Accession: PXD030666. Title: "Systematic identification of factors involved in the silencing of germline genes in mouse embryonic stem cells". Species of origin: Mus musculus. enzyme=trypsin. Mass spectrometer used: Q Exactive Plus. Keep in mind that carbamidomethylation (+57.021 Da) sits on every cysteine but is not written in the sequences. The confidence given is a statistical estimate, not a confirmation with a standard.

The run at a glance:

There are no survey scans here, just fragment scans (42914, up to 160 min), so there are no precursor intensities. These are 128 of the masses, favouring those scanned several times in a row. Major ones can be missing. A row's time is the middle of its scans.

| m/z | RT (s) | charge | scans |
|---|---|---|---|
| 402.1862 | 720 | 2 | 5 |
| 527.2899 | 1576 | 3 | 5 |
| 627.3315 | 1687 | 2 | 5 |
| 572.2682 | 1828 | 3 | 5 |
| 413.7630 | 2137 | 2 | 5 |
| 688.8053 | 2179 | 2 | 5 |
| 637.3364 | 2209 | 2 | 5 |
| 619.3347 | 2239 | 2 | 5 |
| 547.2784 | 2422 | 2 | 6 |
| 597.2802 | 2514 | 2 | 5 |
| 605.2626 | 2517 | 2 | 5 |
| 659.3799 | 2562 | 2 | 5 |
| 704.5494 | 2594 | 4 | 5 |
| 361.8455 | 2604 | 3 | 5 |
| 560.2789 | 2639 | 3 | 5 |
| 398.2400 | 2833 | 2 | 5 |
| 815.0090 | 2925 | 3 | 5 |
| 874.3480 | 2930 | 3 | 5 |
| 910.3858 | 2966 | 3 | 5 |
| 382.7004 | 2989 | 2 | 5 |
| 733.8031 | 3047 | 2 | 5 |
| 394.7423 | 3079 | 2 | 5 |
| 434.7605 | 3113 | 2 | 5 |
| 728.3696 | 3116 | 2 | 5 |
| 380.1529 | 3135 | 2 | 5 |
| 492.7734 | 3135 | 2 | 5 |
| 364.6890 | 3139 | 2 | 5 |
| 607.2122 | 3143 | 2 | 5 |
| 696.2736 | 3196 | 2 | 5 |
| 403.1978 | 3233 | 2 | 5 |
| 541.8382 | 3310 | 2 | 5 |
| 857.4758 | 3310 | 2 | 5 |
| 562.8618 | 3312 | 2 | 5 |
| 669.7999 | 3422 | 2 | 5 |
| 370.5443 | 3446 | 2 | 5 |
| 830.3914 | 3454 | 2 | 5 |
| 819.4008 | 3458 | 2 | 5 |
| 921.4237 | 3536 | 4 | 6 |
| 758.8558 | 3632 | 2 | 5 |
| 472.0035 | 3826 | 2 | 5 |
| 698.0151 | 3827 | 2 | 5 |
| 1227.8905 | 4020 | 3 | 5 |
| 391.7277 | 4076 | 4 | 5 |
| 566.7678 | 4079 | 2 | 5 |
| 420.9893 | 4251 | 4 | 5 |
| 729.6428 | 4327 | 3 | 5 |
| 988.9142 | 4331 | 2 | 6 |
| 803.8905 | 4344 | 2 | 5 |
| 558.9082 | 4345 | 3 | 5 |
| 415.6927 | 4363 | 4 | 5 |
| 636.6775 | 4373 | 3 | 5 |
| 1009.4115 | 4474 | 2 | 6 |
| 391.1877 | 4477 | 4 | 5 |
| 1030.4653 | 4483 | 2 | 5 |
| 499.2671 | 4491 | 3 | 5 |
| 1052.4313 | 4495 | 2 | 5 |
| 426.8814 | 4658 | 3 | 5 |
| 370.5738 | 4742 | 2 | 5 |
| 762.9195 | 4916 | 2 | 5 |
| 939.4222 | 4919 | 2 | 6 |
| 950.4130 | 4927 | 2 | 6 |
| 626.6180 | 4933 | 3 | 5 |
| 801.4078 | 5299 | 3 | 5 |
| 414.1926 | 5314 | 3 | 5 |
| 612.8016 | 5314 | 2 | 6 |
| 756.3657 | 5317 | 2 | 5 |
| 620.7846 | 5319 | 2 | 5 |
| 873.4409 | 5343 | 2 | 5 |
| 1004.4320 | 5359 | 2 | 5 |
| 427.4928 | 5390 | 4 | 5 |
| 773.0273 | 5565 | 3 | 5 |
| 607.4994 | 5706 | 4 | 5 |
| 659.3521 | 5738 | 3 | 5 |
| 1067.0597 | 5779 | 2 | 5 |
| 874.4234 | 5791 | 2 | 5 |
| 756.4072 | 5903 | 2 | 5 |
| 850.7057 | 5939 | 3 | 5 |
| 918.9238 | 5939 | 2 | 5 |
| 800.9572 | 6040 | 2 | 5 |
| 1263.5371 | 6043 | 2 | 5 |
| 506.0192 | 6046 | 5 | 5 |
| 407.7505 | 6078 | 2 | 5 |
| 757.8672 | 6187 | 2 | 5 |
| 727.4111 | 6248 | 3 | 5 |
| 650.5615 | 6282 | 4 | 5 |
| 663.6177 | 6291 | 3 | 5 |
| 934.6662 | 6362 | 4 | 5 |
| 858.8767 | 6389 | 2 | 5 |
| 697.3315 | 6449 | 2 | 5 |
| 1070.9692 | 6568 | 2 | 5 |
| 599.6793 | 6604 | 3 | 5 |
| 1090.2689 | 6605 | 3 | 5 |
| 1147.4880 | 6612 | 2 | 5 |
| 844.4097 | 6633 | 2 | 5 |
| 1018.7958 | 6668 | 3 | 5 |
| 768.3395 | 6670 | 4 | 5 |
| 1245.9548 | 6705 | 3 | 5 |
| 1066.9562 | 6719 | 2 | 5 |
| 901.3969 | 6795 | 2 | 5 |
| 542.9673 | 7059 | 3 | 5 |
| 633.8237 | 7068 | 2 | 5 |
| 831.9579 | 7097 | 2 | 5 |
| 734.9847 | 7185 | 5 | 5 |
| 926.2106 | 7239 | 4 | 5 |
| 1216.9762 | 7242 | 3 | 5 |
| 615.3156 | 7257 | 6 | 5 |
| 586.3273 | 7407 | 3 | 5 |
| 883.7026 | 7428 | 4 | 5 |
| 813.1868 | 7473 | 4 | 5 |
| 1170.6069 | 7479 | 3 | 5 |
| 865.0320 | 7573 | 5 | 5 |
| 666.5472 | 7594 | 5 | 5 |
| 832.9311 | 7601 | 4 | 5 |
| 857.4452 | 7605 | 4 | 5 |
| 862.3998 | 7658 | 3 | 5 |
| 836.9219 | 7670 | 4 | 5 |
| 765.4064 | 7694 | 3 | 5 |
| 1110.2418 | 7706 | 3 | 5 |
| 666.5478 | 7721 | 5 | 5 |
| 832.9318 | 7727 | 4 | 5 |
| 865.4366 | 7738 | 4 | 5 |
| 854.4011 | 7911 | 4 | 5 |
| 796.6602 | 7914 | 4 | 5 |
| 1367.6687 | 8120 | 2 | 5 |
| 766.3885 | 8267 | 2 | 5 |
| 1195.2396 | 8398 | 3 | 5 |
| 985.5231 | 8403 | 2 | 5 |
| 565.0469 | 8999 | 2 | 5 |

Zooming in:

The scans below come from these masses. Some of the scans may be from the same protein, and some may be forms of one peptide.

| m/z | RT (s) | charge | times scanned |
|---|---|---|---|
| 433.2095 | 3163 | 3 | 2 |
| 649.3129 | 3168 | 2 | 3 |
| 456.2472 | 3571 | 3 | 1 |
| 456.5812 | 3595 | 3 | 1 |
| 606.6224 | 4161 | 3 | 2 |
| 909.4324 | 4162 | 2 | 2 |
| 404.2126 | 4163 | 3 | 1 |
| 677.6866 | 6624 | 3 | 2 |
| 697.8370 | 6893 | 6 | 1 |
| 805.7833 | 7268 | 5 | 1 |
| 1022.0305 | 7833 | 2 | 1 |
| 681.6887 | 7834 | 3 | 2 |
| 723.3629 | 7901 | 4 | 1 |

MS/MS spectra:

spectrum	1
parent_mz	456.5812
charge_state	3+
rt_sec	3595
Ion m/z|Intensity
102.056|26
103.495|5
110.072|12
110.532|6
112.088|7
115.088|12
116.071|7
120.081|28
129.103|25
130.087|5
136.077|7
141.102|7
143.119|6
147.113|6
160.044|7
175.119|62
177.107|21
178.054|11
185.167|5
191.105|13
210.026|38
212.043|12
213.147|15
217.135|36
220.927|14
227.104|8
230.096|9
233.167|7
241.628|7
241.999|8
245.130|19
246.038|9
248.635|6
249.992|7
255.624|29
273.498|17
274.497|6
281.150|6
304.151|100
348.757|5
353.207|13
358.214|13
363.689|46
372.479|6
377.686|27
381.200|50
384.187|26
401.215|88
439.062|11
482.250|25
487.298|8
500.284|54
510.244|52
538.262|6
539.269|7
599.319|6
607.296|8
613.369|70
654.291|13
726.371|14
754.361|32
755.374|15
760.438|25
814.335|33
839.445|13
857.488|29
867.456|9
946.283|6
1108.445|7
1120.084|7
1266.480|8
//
Likeliest peptide: RSHEPFIVPER with an M+1 precursor
How sure: high, 99%
Source protein: BTB/POZ domain-containing protein KCTD20 (Kctd20, Q8CDD8)
Fragment ions: b5++ 304.151 | y3 401.215 | y5 613.369 | y1 175.119 | y4 500.284 | b4 510.244 | b3 381.200 | int. PF-CO 217.135 | b6 754.361 | b4++ 255.624 | y7 857.488 | immonium F 120.081 | b6++ 377.686 | y3-NH3 384.187 | immonium E 102.056 | y6 760.438 | a4 482.250 | int. PF 245.130 | a6 726.371 | b3++ 191.105 | int. PFI 358.214 | a3 353.207 | immonium H 110.072 | b7 867.456 | b5 607.296 | int. EP 227.104 | immonium R-NH3 112.088

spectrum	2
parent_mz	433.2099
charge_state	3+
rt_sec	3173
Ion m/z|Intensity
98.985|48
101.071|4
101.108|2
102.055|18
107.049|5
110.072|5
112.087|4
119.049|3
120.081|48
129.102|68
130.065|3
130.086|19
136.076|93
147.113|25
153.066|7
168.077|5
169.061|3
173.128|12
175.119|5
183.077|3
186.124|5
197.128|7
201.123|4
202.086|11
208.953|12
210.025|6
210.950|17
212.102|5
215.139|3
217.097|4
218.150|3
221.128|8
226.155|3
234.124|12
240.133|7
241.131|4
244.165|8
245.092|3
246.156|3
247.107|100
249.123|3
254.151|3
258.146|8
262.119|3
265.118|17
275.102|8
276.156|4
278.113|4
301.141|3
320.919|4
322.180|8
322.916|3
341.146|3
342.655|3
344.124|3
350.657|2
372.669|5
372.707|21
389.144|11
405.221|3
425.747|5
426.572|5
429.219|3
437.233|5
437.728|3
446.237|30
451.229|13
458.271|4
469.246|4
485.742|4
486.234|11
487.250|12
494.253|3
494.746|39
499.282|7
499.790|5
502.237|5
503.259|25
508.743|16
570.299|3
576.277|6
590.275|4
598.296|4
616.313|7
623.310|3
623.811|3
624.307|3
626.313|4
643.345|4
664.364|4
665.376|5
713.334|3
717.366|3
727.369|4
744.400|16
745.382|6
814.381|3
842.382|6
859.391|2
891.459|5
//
Likeliest peptide: EYNFTRPNEK
How sure: high, 99%
Source protein: BTB/POZ domain-containing protein KCTD20 (Kctd20, Q8CDD8)
Fragment ions: immonium Y 136.076 | y1-H2O 129.102 | immonium F 120.081 | y8-NH3++ 494.746 | y7++ 446.237 | y1 147.113 | y8++ 503.259 | y6++ 372.707 | y1-NH3 130.086 | a1 102.055 | a2 265.118 | y6 744.400 | y4 487.250 | int. NF-CO 234.124 | b3-H2O 389.144 | b2-H2O 275.102 | y2-H2O 258.146 | int. FT-CO 221.128 | y5++ 322.180 | y9-NH3++ 576.277 | y7 891.459 | int. PN 212.102 | y7-H2O++ 437.233 | immonium R-NH3 112.087 | y6-NH3 727.369 | y5 643.345 | y2 276.156 | int. YN 278.113 | y7-NH3++ 437.728 | int. PNE 341.146 | y8-H2O++ 494.253 | int. NF 262.119 | int. FT 249.123 | int. FTR 405.221 | immonium K 101.108

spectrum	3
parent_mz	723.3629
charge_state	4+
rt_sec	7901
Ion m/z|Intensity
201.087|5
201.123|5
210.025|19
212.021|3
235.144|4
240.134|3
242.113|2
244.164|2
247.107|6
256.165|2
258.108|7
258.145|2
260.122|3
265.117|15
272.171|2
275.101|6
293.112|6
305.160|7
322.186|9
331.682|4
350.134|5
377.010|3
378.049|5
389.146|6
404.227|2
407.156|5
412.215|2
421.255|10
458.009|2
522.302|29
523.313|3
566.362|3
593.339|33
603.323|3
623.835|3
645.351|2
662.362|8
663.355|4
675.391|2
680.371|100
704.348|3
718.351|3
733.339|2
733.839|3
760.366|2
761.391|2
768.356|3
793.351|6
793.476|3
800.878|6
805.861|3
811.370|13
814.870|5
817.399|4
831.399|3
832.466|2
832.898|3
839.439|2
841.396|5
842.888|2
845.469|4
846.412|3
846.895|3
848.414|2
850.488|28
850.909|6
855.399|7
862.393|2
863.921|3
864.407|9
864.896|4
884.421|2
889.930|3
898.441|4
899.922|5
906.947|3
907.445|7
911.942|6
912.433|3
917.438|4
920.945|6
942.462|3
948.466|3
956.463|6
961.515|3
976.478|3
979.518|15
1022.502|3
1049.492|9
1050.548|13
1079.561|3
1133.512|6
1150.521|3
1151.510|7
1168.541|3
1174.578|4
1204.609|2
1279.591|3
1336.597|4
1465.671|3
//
Likeliest peptide: EYNFTRPNEKGEYVIAEGISATVFR
How sure: high, 99%
Source protein: BTB/POZ domain-containing protein KCTD20 (Kctd20, Q8CDD8)
Fragment ions: y6 680.371 | y5 593.339 | y4 522.302 | a2 265.117 | y9 979.518 | y10 1050.548 | b6 811.370 | y3 421.255 | b14++ 864.407 | y2 322.186 | b18++ 1049.492 | y6-H2O 662.362 | b14-H2O++ 855.399 | b9 1151.510 | int. AEG 258.108 | y2-NH3 305.160 | b3-H2O 389.146 | b2-H2O 275.101 | b15-H2O++ 911.942 | b15++ 920.945 | b16++ 956.463 | b2 293.112 | int. AE 201.087 | int. GEY 350.134 | b13++ 814.870 | int. IS 201.123 | b3 407.156 | y6-H2O++ 331.682 | b15-NH3++ 912.433 | b12++ M+1 733.839 | int. EK-H2O 240.134 | y9-H2O 961.515 | b13-H2O++ 805.861 | b10 1279.591 | b12 1465.671 | int. SAT 260.122 | int. EK 258.145 | y3-NH3 404.227 | y8-H2O 832.466 | int. SAT-H2O 242.113 | b12++ 733.339

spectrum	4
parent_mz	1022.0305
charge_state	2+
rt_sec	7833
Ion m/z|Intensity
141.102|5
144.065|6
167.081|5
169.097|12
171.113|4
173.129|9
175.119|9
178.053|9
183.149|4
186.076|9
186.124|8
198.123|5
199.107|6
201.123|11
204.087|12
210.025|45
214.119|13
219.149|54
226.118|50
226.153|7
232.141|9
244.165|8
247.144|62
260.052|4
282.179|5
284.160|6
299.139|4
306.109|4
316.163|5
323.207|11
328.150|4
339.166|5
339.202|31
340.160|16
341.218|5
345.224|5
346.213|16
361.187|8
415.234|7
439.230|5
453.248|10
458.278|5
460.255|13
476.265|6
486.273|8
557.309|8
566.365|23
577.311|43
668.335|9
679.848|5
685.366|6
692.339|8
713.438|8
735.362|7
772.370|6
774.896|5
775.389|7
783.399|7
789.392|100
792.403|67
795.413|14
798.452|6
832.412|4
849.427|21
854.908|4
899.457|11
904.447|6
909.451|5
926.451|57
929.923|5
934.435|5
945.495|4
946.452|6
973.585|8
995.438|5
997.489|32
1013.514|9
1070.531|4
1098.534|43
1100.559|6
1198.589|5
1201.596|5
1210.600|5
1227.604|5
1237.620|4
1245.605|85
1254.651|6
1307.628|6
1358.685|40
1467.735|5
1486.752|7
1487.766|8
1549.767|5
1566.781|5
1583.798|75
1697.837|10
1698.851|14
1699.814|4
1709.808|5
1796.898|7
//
Likeliest peptide: FVVNPQIFTAHPDTMLGR
How sure: high, 99%
Source protein: BTB/POZ domain-containing protein KCTD20 (Kctd20, Q8CDD8)
Fragment ions: y7 789.392 | y11 1245.605 | y14 1583.798 | y14++ 792.403 | b2 247.144 | y8 926.451 | a2 219.149 | int. PQ 226.118 | y5 577.311 | y10 1098.534 | y12 1358.685 | y9 997.489 | int. PQI 339.202 | y15++ 849.427 | b3 346.213 | int. NPQ 340.160 | y15 M+1 1698.851 | b4 460.255 | int. VN 214.119 | y15 1697.837 | int. NPQI 453.248 | y1 175.119 | precursor-NH3++ 1013.514 | y2 232.141 | b6-NH3 668.335 | y13 M+1 1487.766 | int. PQIF 486.273 | y6 692.339 | b5 557.309 | int. VN-CO 186.124 | y14-H2O++ 783.399 | y13-NH3++ 735.362 | y16 1796.898 | b14-H2O++ 775.389 | y13 1486.752 | y4 476.265 | b7 798.452 | y7-NH3 772.370 | b6 685.366 | y12++ 679.848 | int. VNPQ 439.230 | y14-NH3 1566.781 | y11-H2O 1227.604 | int. PQ-CO 198.123 | b14-H2O 1549.767 | y3 345.224 | int. LG 171.113

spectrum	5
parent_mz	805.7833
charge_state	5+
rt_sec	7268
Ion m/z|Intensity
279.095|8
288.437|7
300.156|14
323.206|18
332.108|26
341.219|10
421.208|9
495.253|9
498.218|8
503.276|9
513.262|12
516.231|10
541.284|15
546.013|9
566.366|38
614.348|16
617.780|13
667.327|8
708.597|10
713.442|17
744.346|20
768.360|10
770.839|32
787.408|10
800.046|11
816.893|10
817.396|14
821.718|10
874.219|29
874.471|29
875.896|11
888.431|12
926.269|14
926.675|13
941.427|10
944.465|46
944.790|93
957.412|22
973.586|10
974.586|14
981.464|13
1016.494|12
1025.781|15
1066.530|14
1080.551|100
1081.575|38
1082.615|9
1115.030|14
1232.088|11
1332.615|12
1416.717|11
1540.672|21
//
Likeliest peptide: SEDLALDYASQPASLPHPHIMPLPEDNKGSCFQSGSK with an M+1 precursor
How sure: fairly high, 90%
Source protein: BTB/POZ domain-containing protein KCTD20 (Kctd20, Q8CDD8)
Fragment ions: y26+++ 944.465 | y14++ 770.839 | b3 332.108 | y9 957.412 | y14 1540.672 | b7 744.346 | int. DLA 300.156 | y20++ 1115.030 | y24+++ 888.431 | y16++ 875.896 | y22++ 1232.088 | b5 516.231 | y17++ 941.427 | y22+++ 821.718 | b5-H2O 498.218

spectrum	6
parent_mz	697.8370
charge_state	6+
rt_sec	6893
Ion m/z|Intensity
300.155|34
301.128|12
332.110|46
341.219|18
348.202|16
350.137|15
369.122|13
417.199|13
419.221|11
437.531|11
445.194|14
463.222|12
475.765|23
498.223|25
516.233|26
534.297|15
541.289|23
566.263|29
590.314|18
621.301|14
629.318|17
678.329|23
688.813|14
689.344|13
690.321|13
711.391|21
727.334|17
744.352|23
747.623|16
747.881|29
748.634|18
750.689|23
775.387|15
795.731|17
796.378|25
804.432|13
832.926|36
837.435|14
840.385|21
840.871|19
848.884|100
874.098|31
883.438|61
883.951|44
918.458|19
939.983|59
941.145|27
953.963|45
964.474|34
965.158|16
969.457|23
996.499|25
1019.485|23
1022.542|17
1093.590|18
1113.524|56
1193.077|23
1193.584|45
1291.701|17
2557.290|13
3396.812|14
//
Likeliest peptide: SEDLALDYASQPASLPHPHIMPLPEDNKGSCFQSGSKR with an M+2 precursor
How sure: fairly high, 85%
Alternatives: SEDLALDYASQ[Deamidated]PASLPHPHIMPLPEDNKGSCFQSGSKR with an M+1 precursor [very low, 5%]
The extra dalton could be deamidation or an isotope peak.
Source protein: BTB/POZ domain-containing protein KCTD20 (Kctd20, Q8CDD8)
Fragment ions for the first candidate: y15++ 848.884 | y10 1113.524 | b3 332.110 | y21++ M+1 1193.584 | y17++ 953.963 | int. DLA 300.155 | y15+++ 566.263 | b5 516.233 | y27+++ 996.499 | b5-H2O 498.223 | b7 744.352 | y12++ 678.329 | y18++ 1019.485 | y8 969.457 | y21++ 1193.077 | y15-NH3++ 840.385 | b6 629.318 | y21+++ 795.731 | y13-NH3++ 727.334 | int. LPH 348.202 | int. DYA 350.137 | y5 534.297 | y11++ 621.301 | b4 445.194 | a4 417.199 | int. ALDY 463.222

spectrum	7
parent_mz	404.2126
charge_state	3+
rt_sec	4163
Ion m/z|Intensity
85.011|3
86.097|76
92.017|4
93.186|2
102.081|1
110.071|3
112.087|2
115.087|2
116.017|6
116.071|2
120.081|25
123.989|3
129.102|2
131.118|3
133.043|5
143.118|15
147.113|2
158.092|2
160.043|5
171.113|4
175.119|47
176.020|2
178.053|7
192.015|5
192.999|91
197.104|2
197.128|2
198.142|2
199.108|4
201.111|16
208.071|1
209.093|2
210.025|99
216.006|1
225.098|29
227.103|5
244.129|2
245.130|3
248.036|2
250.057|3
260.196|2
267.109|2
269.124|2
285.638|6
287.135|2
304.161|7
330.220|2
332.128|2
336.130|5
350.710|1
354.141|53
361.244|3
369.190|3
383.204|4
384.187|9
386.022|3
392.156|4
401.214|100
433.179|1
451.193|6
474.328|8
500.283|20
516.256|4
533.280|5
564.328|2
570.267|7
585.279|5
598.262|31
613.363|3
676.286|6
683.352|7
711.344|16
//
Likeliest peptide: SHEPFIVPER
How sure: high, 99%
Source protein: BTB/POZ domain-containing protein KCTD20 (Kctd20, Q8CDD8)
Fragment ions: y3 401.214 | immonium L/I 86.097 | b3 354.141 | y1 175.119 | b5 598.262 | b2 225.098 | immonium F 120.081 | y4 500.283 | b6 711.344 | y3++ 201.111 | y3-NH3 384.187 | y2 304.161 | a5 570.267 | a6 683.352 | b4 451.193 | int. EP 227.103 | b3-H2O 336.130 | int. EP-CO 199.108 | y3-H2O 383.204 | y5 613.363 | int. PF 245.130 | immonium H 110.071 | immonium R-NH3 112.087 | y2-NH3 287.135 | int. HE 267.109 | a2 197.104 | int. EP-H2O 209.093 | int. VP 197.128 | y1-NH3 158.092 | b4-H2O 433.179

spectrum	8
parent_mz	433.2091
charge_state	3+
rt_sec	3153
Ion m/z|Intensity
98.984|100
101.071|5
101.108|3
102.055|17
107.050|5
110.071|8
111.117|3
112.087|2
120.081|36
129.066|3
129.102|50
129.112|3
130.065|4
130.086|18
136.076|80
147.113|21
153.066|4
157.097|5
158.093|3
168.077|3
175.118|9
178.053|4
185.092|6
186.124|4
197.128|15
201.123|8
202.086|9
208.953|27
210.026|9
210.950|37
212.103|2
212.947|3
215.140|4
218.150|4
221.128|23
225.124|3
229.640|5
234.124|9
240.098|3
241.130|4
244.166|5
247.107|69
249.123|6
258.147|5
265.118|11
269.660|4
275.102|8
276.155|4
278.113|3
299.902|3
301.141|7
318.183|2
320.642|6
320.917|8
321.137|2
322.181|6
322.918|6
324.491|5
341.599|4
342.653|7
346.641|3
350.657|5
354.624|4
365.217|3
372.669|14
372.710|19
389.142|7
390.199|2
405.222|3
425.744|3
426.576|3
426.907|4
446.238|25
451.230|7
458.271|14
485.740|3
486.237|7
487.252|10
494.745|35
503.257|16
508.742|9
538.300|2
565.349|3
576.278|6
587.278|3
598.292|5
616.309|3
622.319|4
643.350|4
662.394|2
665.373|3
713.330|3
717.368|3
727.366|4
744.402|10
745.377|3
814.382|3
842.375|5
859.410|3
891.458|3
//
Same precursor as scan 2 and at about the same time. Shared peaks include scan 2's y4, y5, y5++, y6, y6++, y7, y7++ and y8++.
Likeliest peptide: EYNFTRPNEK
How sure: high, 99%
Source protein: BTB/POZ domain-containing protein KCTD20 (Kctd20, Q8CDD8)
Fragment ions: immonium Y 136.076 | y1-H2O 129.102 | immonium F 120.081 | y8-NH3++ 494.745 | y7++ 446.238 | y1 147.113 | y6++ 372.710 | y1-NH3 130.086 | a1 102.055 | y8++ 503.257 | a2 265.118 | y4 487.252 | y6 744.402 | b2-H2O 275.102 | b3-H2O 389.142 | y9-NH3++ 576.278 | y5++ 322.181 | y2-H2O 258.147 | y2 276.155 | y6-NH3 727.366 | y5 643.350 | immonium K 101.108 | int. FTR 405.222 | y7 891.458 | immonium R 129.112 | y3 390.199 | immonium R-NH3 112.087

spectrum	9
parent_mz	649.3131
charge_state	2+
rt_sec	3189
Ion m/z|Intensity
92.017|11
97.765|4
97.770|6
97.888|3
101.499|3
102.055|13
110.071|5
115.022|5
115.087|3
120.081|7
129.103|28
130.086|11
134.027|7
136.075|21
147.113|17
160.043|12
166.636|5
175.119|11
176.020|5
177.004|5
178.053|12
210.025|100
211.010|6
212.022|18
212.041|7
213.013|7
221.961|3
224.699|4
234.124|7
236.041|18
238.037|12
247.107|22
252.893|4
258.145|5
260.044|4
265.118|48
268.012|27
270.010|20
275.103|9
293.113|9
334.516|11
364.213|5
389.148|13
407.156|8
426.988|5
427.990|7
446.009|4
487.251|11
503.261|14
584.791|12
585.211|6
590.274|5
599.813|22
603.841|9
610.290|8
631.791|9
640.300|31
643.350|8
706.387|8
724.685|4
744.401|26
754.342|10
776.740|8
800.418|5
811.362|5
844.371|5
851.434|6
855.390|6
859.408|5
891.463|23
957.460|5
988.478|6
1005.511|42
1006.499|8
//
The same neutral mass as scan 2, in a different charge state and at about the same time. Recurring here: that scan's y1, y4, y5, y6, y7 and y8++.
Likeliest peptide: EYNFTRPNEK
How sure: high, 99%
Source protein: BTB/POZ domain-containing protein KCTD20 (Kctd20, Q8CDD8)
Fragment ions: a2 265.118 | y8 1005.511 | y1-H2O 129.103 | y6 744.401 | y7 891.463 | immonium Y 136.075 | y1 147.113 | y8++ 503.261 | a1 102.055 | b3-H2O 389.148 | y9++ 584.791 | y1-NH3 130.086 | y4 487.251 | b2-H2O 275.103 | b2 293.113 | b3 407.156 | y5 643.350 | immonium F 120.081 | y8-NH3 988.478 | y2-H2O 258.145

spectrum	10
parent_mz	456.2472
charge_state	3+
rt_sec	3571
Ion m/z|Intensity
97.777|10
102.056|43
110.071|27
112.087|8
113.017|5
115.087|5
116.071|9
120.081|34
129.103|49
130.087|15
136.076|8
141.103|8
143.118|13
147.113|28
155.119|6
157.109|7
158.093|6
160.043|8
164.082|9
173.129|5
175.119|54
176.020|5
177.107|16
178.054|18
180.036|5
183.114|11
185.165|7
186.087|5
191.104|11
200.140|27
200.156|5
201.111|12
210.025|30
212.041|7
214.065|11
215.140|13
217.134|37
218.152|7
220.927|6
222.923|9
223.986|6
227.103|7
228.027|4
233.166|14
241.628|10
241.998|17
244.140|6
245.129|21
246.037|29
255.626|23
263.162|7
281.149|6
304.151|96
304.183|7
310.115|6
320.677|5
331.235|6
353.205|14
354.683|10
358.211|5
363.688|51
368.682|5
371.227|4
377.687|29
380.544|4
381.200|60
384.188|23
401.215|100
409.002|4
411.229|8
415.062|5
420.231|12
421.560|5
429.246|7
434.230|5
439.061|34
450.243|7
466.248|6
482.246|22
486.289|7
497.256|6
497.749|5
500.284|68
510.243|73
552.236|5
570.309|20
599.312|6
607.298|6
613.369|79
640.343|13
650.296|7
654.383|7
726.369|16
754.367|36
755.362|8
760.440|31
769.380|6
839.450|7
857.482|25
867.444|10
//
Relative to scan 7, this peptide measures about 156.10 Da heavier. Recurring here: that scan's y1, y3, y3++, y4 and y5. Moved by the same mass: that scan's b2 to 381.200 (b3 here), b3 to 510.243 (b4 here), b4 to 607.298 (b5 here), b5 to 754.367 (b6 here), b6 to 867.444 (b7 here).
Likeliest peptide: RSHEPFIVPER
How sure: high, 99%
Source protein: BTB/POZ domain-containing protein KCTD20 (Kctd20, Q8CDD8)
Fragment ions: y3 401.215 | b5++ 304.151 | y5 613.369 | b4 510.243 | y4 500.284 | b3 381.200 | y1 175.119 | immonium E 102.056 | int. PF-CO 217.134 | b6 754.367 | immonium F 120.081 | y6 760.440 | b6++ 377.687 | immonium H 110.071 | y7 857.482 | y3-NH3 384.188 | b4++ 255.626 | a4 482.246 | int. PF 245.129 | a6 726.369 | a3 353.205 | y3++ 201.111 | b3++ 191.104 | b7 867.444 | immonium R-NH3 112.087 | precursor-H2O+++ 450.243 | int. EP 227.103 | a7 839.450 | y7++ 429.246 | y1-H2O 157.109 | b2 244.140 | b5 607.298 | y1-NH3 158.093 | b7++ 434.230 | int. PFI 358.211 | b6-H2O++ 368.682

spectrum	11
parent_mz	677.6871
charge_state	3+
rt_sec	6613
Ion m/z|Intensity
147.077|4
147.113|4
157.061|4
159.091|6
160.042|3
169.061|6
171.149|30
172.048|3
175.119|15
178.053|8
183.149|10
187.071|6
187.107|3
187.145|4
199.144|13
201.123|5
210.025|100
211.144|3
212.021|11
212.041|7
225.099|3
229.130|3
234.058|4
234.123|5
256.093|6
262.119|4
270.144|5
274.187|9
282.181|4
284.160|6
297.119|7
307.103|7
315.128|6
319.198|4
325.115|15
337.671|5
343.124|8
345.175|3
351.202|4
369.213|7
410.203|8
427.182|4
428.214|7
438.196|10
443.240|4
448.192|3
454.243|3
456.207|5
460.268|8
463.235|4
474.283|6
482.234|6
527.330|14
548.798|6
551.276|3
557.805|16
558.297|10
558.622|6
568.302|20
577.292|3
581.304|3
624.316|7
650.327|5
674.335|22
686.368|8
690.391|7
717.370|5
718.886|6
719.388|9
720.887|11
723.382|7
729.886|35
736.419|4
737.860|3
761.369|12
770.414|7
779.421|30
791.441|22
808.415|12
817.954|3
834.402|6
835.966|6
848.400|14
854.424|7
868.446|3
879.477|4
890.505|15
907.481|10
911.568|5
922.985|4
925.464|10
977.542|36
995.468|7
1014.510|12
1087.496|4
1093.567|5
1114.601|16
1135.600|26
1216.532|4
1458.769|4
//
Likeliest peptide: EGSSLVSSGLHSVTYPLAAR
How sure: high, 99%
Source protein: BTB/POZ domain-containing protein KCTD20 (Kctd20, Q8CDD8)
Fragment ions: y9 977.542 | y14++ 729.886 | y15++ 779.421 | y7 791.441 | y10 1114.601 | y10++ 557.805 | y1 175.119 | y8 890.505 | y5 527.330 | y14-H2O++ 720.887 | b4-H2O 343.124 | y13++ 686.368 | y6 690.391 | y15-H2O++ 770.414 | b3-H2O 256.093 | b2-H2O 169.061 | y16++ 835.966 | b2 187.071 | y10-H2O++ 548.798 | b5-H2O 456.207 | y17++ 879.477 | int. PLA 282.181 | y14 1458.769 | y18++ 922.985 | y2-NH3 229.130 | int. GSSL 345.175

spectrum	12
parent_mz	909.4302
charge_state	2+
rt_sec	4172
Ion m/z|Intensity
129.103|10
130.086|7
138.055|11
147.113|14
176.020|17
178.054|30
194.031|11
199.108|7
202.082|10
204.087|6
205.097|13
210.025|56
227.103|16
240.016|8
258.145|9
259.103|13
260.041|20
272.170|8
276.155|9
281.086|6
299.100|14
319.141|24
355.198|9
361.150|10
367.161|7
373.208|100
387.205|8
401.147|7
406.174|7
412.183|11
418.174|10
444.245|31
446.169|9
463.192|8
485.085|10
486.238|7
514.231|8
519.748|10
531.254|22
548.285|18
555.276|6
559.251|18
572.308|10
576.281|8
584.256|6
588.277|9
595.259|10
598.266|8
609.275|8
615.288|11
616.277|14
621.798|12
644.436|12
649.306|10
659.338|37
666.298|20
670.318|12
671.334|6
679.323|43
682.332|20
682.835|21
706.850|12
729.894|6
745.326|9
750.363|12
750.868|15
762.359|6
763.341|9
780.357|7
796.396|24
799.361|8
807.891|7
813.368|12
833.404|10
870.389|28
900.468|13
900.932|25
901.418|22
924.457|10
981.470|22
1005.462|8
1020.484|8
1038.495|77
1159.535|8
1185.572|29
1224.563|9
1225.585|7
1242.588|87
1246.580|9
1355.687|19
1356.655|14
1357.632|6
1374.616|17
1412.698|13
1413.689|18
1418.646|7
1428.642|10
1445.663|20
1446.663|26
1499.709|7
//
Likeliest peptide: FGNSGLGFGGGAHSQAPEK
How sure: high, 99%
Source protein: BTB/POZ domain-containing protein KCTD20 (Kctd20, Q8CDD8)
Fragment ions: y3 373.208 | y13 1242.588 | y11 1038.495 | y6 659.338 | y4 444.245 | y12 1185.572 | b16 M+1 1446.663 | precursor-NH3++ 900.932 | b3 319.141 | y7 796.396 | y10 981.470 | b16 1445.663 | y14 1355.687 | y15 M+1 1413.689 | a6 548.285 | b6-NH3 559.251 | b15 1374.616 | int. PE 227.103 | y16++ M+1 750.868 | y1 147.113 | b7-NH3 616.277 | int. GNS 259.103 | b2 205.097 | y15 1412.698 | y16++ 750.363 | y13++ 621.798 | y15++ 706.850 | b7-H2O 615.288 | y9 924.457 | y1-H2O 129.103 | b16-NH3 1428.642 | y11++ 519.748 | y5 572.308 | int. NS 202.082 | y2 276.155 | y2-H2O 258.145 | y13-H2O 1224.563 | y3-H2O 355.198 | b5-NH3 446.169 | b8-NH3 763.341 | b14 1246.580 | b5 463.192 | b6 576.281 | b12-NH3 1005.462 | y11-H2O 1020.484 | b13 1159.535 | b4 406.174 | int. PE-CO 199.108 | y16 1499.709 | b8 780.357 | y1-NH3 130.086 | y5-NH3 555.276 | b8-H2O 762.359

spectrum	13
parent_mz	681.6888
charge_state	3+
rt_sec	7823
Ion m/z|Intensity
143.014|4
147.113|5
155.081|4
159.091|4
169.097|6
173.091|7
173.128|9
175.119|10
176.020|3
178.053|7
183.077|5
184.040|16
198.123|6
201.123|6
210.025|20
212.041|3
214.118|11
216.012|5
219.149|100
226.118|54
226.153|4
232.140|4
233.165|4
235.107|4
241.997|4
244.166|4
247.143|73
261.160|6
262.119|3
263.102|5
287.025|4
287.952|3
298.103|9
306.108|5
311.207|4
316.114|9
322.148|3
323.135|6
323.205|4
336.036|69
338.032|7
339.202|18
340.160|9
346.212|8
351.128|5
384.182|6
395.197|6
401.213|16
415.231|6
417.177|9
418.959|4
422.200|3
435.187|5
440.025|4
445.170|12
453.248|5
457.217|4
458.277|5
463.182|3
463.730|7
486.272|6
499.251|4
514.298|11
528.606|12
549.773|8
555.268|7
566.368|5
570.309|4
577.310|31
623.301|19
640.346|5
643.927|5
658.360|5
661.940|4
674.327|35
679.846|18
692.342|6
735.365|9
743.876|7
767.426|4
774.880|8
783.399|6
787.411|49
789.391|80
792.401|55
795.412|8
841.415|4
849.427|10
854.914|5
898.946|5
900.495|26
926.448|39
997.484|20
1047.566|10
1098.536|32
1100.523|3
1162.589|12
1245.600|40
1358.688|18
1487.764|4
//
Same neutral mass as scan 4, in a different charge state and at about the same time. The peaks in common include that scan's y8, y9, y10, y11, y12, y12++, y14++ and y15++.
Likeliest peptide: FVVNPQIFTAHPDTMLGR
How sure: high, 99%
Source protein: BTB/POZ domain-containing protein KCTD20 (Kctd20, Q8CDD8)
Fragment ions: a2 219.149 | y7 789.391 | b2 247.143 | y14++ 792.401 | int. PQ 226.118 | y11 1245.600 | y8 926.448 | y6-H2O 674.327 | y10 1098.536 | y5 577.310 | y9 997.484 | y11++ 623.301 | y12++ 679.846 | int. PQI 339.202 | y12 1358.688 | int. VN 214.118 | y1 175.119 | y15++ 849.427 | y13-NH3++ 735.365 | int. NPQ 340.160 | b3 346.212 | y10++ 549.773 | y8++ 463.730 | y13++ 743.876 | int. TA 173.091 | int. PQ-CO 198.123 | y6 692.342 | int. IF 261.160 | y7++ 395.197 | int. PQIF 486.272 | y14-H2O++ 783.399 | int. NPQI 453.248 | int. TA-H2O 155.081 | y2 232.140 | y9++ 499.251 | int. IF-CO 233.165 | b15-NH3++ 841.415 | int. FTAH 457.217

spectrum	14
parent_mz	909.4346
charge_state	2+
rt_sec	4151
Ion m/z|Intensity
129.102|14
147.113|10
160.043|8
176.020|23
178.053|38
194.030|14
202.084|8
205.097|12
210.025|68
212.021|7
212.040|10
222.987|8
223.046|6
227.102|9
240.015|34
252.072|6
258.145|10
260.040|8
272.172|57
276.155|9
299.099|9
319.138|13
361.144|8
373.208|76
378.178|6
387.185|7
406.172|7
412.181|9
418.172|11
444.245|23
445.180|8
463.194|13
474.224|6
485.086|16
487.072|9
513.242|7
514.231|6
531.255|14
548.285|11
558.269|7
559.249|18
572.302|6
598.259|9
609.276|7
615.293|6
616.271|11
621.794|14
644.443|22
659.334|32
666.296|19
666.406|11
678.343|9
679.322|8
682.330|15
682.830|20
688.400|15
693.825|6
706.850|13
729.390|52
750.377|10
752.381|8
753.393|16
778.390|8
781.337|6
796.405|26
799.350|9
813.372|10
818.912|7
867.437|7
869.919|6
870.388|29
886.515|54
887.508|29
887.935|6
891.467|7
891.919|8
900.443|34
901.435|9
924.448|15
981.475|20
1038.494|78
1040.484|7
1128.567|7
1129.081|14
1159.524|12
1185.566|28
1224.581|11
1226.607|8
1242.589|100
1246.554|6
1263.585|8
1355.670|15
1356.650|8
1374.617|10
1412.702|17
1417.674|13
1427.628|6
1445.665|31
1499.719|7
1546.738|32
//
The same precursor as scan 12 and at about the same time. The peaks in common include that scan's y12, y13, y13++, y14, y15, y15++, y16 and y16++.
Likeliest peptide: FGNSGLGFGGGAHSQAPEK
How sure: high, 99%
Source protein: BTB/POZ domain-containing protein KCTD20 (Kctd20, Q8CDD8)
Fragment ions: y13 1242.589 | y11 1038.494 | y3 373.208 | y6 659.334 | b16 1445.665 | y12 1185.566 | y7 796.405 | y4 444.245 | y10 981.475 | b6-NH3 559.249 | y15 1412.702 | y9 924.448 | y14 1355.670 | y13++ 621.794 | y1-H2O 129.102 | b3 319.138 | y15++ 706.850 | b5 463.194 | b2 205.097 | b13 1159.524 | b7-NH3 616.271 | y13-H2O 1224.581 | y2-H2O 258.145 | y1 147.113 | y16++ 750.377 | b15 1374.617 | y14++ 678.343 | y2 276.155 | int. PE 227.102 | y7-H2O 778.390 | int. NS 202.084 | b5-H2O 445.180 | y8 867.437 | y16 1499.719 | b6-H2O 558.269 | b4 406.172 | b16-H2O 1427.628 | y5 572.302 | b7-H2O 615.293 | b14 1246.554 | a4 378.178

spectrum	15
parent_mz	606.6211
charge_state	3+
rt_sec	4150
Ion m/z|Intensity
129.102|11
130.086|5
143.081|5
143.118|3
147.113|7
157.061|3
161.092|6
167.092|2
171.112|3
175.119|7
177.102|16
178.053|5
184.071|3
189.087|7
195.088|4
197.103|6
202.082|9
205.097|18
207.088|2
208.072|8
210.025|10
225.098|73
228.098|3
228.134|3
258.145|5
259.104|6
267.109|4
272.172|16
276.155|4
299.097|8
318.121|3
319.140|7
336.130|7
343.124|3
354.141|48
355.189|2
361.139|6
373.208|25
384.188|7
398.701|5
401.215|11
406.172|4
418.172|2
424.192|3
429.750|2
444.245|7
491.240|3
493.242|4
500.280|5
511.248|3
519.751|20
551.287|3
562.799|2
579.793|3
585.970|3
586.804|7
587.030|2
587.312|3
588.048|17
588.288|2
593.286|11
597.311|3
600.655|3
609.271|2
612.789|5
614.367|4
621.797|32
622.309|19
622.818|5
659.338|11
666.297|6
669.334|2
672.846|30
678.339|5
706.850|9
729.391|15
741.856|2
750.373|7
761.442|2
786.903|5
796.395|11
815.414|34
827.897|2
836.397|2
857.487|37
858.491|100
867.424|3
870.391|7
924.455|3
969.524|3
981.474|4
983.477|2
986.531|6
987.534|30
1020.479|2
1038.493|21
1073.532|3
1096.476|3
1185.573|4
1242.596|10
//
Same neutral mass as scan 12, in a different charge state and at about the same time. Recurring here: that scan's y10, y11, y11++, y12, y13, y13++, y15++ and y16++.
Likeliest peptide: FGNSGLGFGGGAHSQAPEK
How sure: high, 99%
Source protein: BTB/POZ domain-containing protein KCTD20 (Kctd20, Q8CDD8)
Fragment ions: y13++ 621.797 | y3 373.208 | y11 1038.493 | y11++ 519.751 | b2 205.097 | a2 177.102 | y6 659.338 | y12++ 593.286 | y7 796.395 | y1-H2O 129.102 | y13 1242.596 | y15++ 706.850 | y4 444.245 | y1 147.113 | b3 319.140 | int. SQAP 384.188 | y16++ 750.373 | int. GNS 259.104 | y14++ 678.339 | y1-NH3 130.086 | y2-H2O 258.145 | y7++ 398.701 | y13-H2O++ 612.789 | y12 1185.573 | b4 406.172 | y2 276.155 | y10 981.474 | y10++ 491.240 | int. AHSQ 424.192 | y9 924.455 | y8 867.424 | int. GLG 228.134 | y14-H2O++ 669.334 | y16-NH3++ 741.856 | y11-H2O 1020.479

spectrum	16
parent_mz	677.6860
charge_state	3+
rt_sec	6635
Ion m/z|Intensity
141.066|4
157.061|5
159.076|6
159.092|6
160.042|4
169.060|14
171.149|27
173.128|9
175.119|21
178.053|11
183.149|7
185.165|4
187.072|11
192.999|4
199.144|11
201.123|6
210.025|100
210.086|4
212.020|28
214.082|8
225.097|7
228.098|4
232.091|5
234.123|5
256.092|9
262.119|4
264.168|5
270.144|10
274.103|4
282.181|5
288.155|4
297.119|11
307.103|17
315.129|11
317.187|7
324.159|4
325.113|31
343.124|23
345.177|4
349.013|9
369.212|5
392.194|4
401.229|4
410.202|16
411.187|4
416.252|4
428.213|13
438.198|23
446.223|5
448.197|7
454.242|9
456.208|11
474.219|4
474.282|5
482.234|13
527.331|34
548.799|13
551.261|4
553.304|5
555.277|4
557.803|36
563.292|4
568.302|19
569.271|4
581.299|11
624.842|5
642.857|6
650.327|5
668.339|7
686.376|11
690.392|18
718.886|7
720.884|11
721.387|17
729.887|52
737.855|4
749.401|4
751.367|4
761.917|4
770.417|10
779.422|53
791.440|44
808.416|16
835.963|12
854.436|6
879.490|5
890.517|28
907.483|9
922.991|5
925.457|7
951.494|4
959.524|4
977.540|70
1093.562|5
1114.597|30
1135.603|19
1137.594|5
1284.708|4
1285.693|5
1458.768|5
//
The same precursor as scan 11 and at about the same time. The peaks in common include scan 11's y10, y10++, y13++, y14, y14++, y15++, y16++ and y18++.
Likeliest peptide: EGSSLVSSGLHSVTYPLAAR
How sure: high, 99%
Source protein: BTB/POZ domain-containing protein KCTD20 (Kctd20, Q8CDD8)
Fragment ions: y9 977.540 | y15++ 779.422 | y14++ 729.887 | y7 791.440 | y10++ 557.803 | y5 527.331 | y10 1114.597 | y8 890.517 | b4-H2O 343.124 | y1 175.119 | y6 690.392 | y14-H2O++ M+1 721.387 | b2-H2O 169.060 | y10-H2O++ 548.799 | y16++ 835.963 | b5-H2O 456.208 | y14-H2O++ 720.884 | y13++ 686.376 | b2 187.072 | y15-H2O++ 770.417 | int. SSL-H2O 270.144 | int. SL-CO 173.128 | b3-H2O 256.092 | int. GSS-H2O 214.082 | int. HS 225.097 | int. SL 201.123 | a2 159.076 | y12++ 642.857 | int. PLA 282.181 | y14 1458.768 | int. GSS 232.091 | a5 446.223 | y18++ 922.991 | y5++ 264.168 | int. GSSL 345.177 | b6-H2O 555.277 | int. SSL 288.155 | b3 274.103 | b5 474.219 | y12 1284.708 | y9-H2O 959.524

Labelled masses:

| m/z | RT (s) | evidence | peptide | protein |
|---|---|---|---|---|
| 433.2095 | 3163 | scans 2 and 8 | EYNFTRPNEK | Kctd20 |
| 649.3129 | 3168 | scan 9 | EYNFTRPNEK | Kctd20 |
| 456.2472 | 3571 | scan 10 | RSHEPFIVPER | Kctd20 |
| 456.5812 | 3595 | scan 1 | RSHEPFIVPER with an M+1 precursor | Kctd20 |
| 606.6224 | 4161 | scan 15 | FGNSGLGFGGGAHSQAPEK | Kctd20 |
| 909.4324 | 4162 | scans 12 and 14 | FGNSGLGFGGGAHSQAPEK | Kctd20 |
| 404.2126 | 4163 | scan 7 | SHEPFIVPER | Kctd20 |
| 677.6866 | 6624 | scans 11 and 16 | EGSSLVSSGLHSVTYPLAAR | Kctd20 |
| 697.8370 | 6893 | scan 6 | SEDLALDYASQPASLPHPHIMPLPEDNKGSCFQSGSKR with an M+2 precursor | Kctd20 |
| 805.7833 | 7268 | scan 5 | SEDLALDYASQPASLPHPHIMPLPEDNKGSCFQSGSK with an M+1 precursor | Kctd20 |
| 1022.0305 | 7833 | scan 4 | FVVNPQIFTAHPDTMLGR | Kctd20 |
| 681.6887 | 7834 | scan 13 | FVVNPQIFTAHPDTMLGR | Kctd20 |
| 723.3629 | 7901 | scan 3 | EYNFTRPNEKGEYVIAEGISATVFR | Kctd20 |

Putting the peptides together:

- Scans 1, 2, 3, 4, 5, 6, 7, 8, 9, 10, 11, 12, 13, 14, 15 and 16: 9 peptides of BTB/POZ domain-containing protein KCTD20 (Kctd20, Q8CDD8). These scans cover residues 32-118, 128-145 and 152-176 of its 419 residues.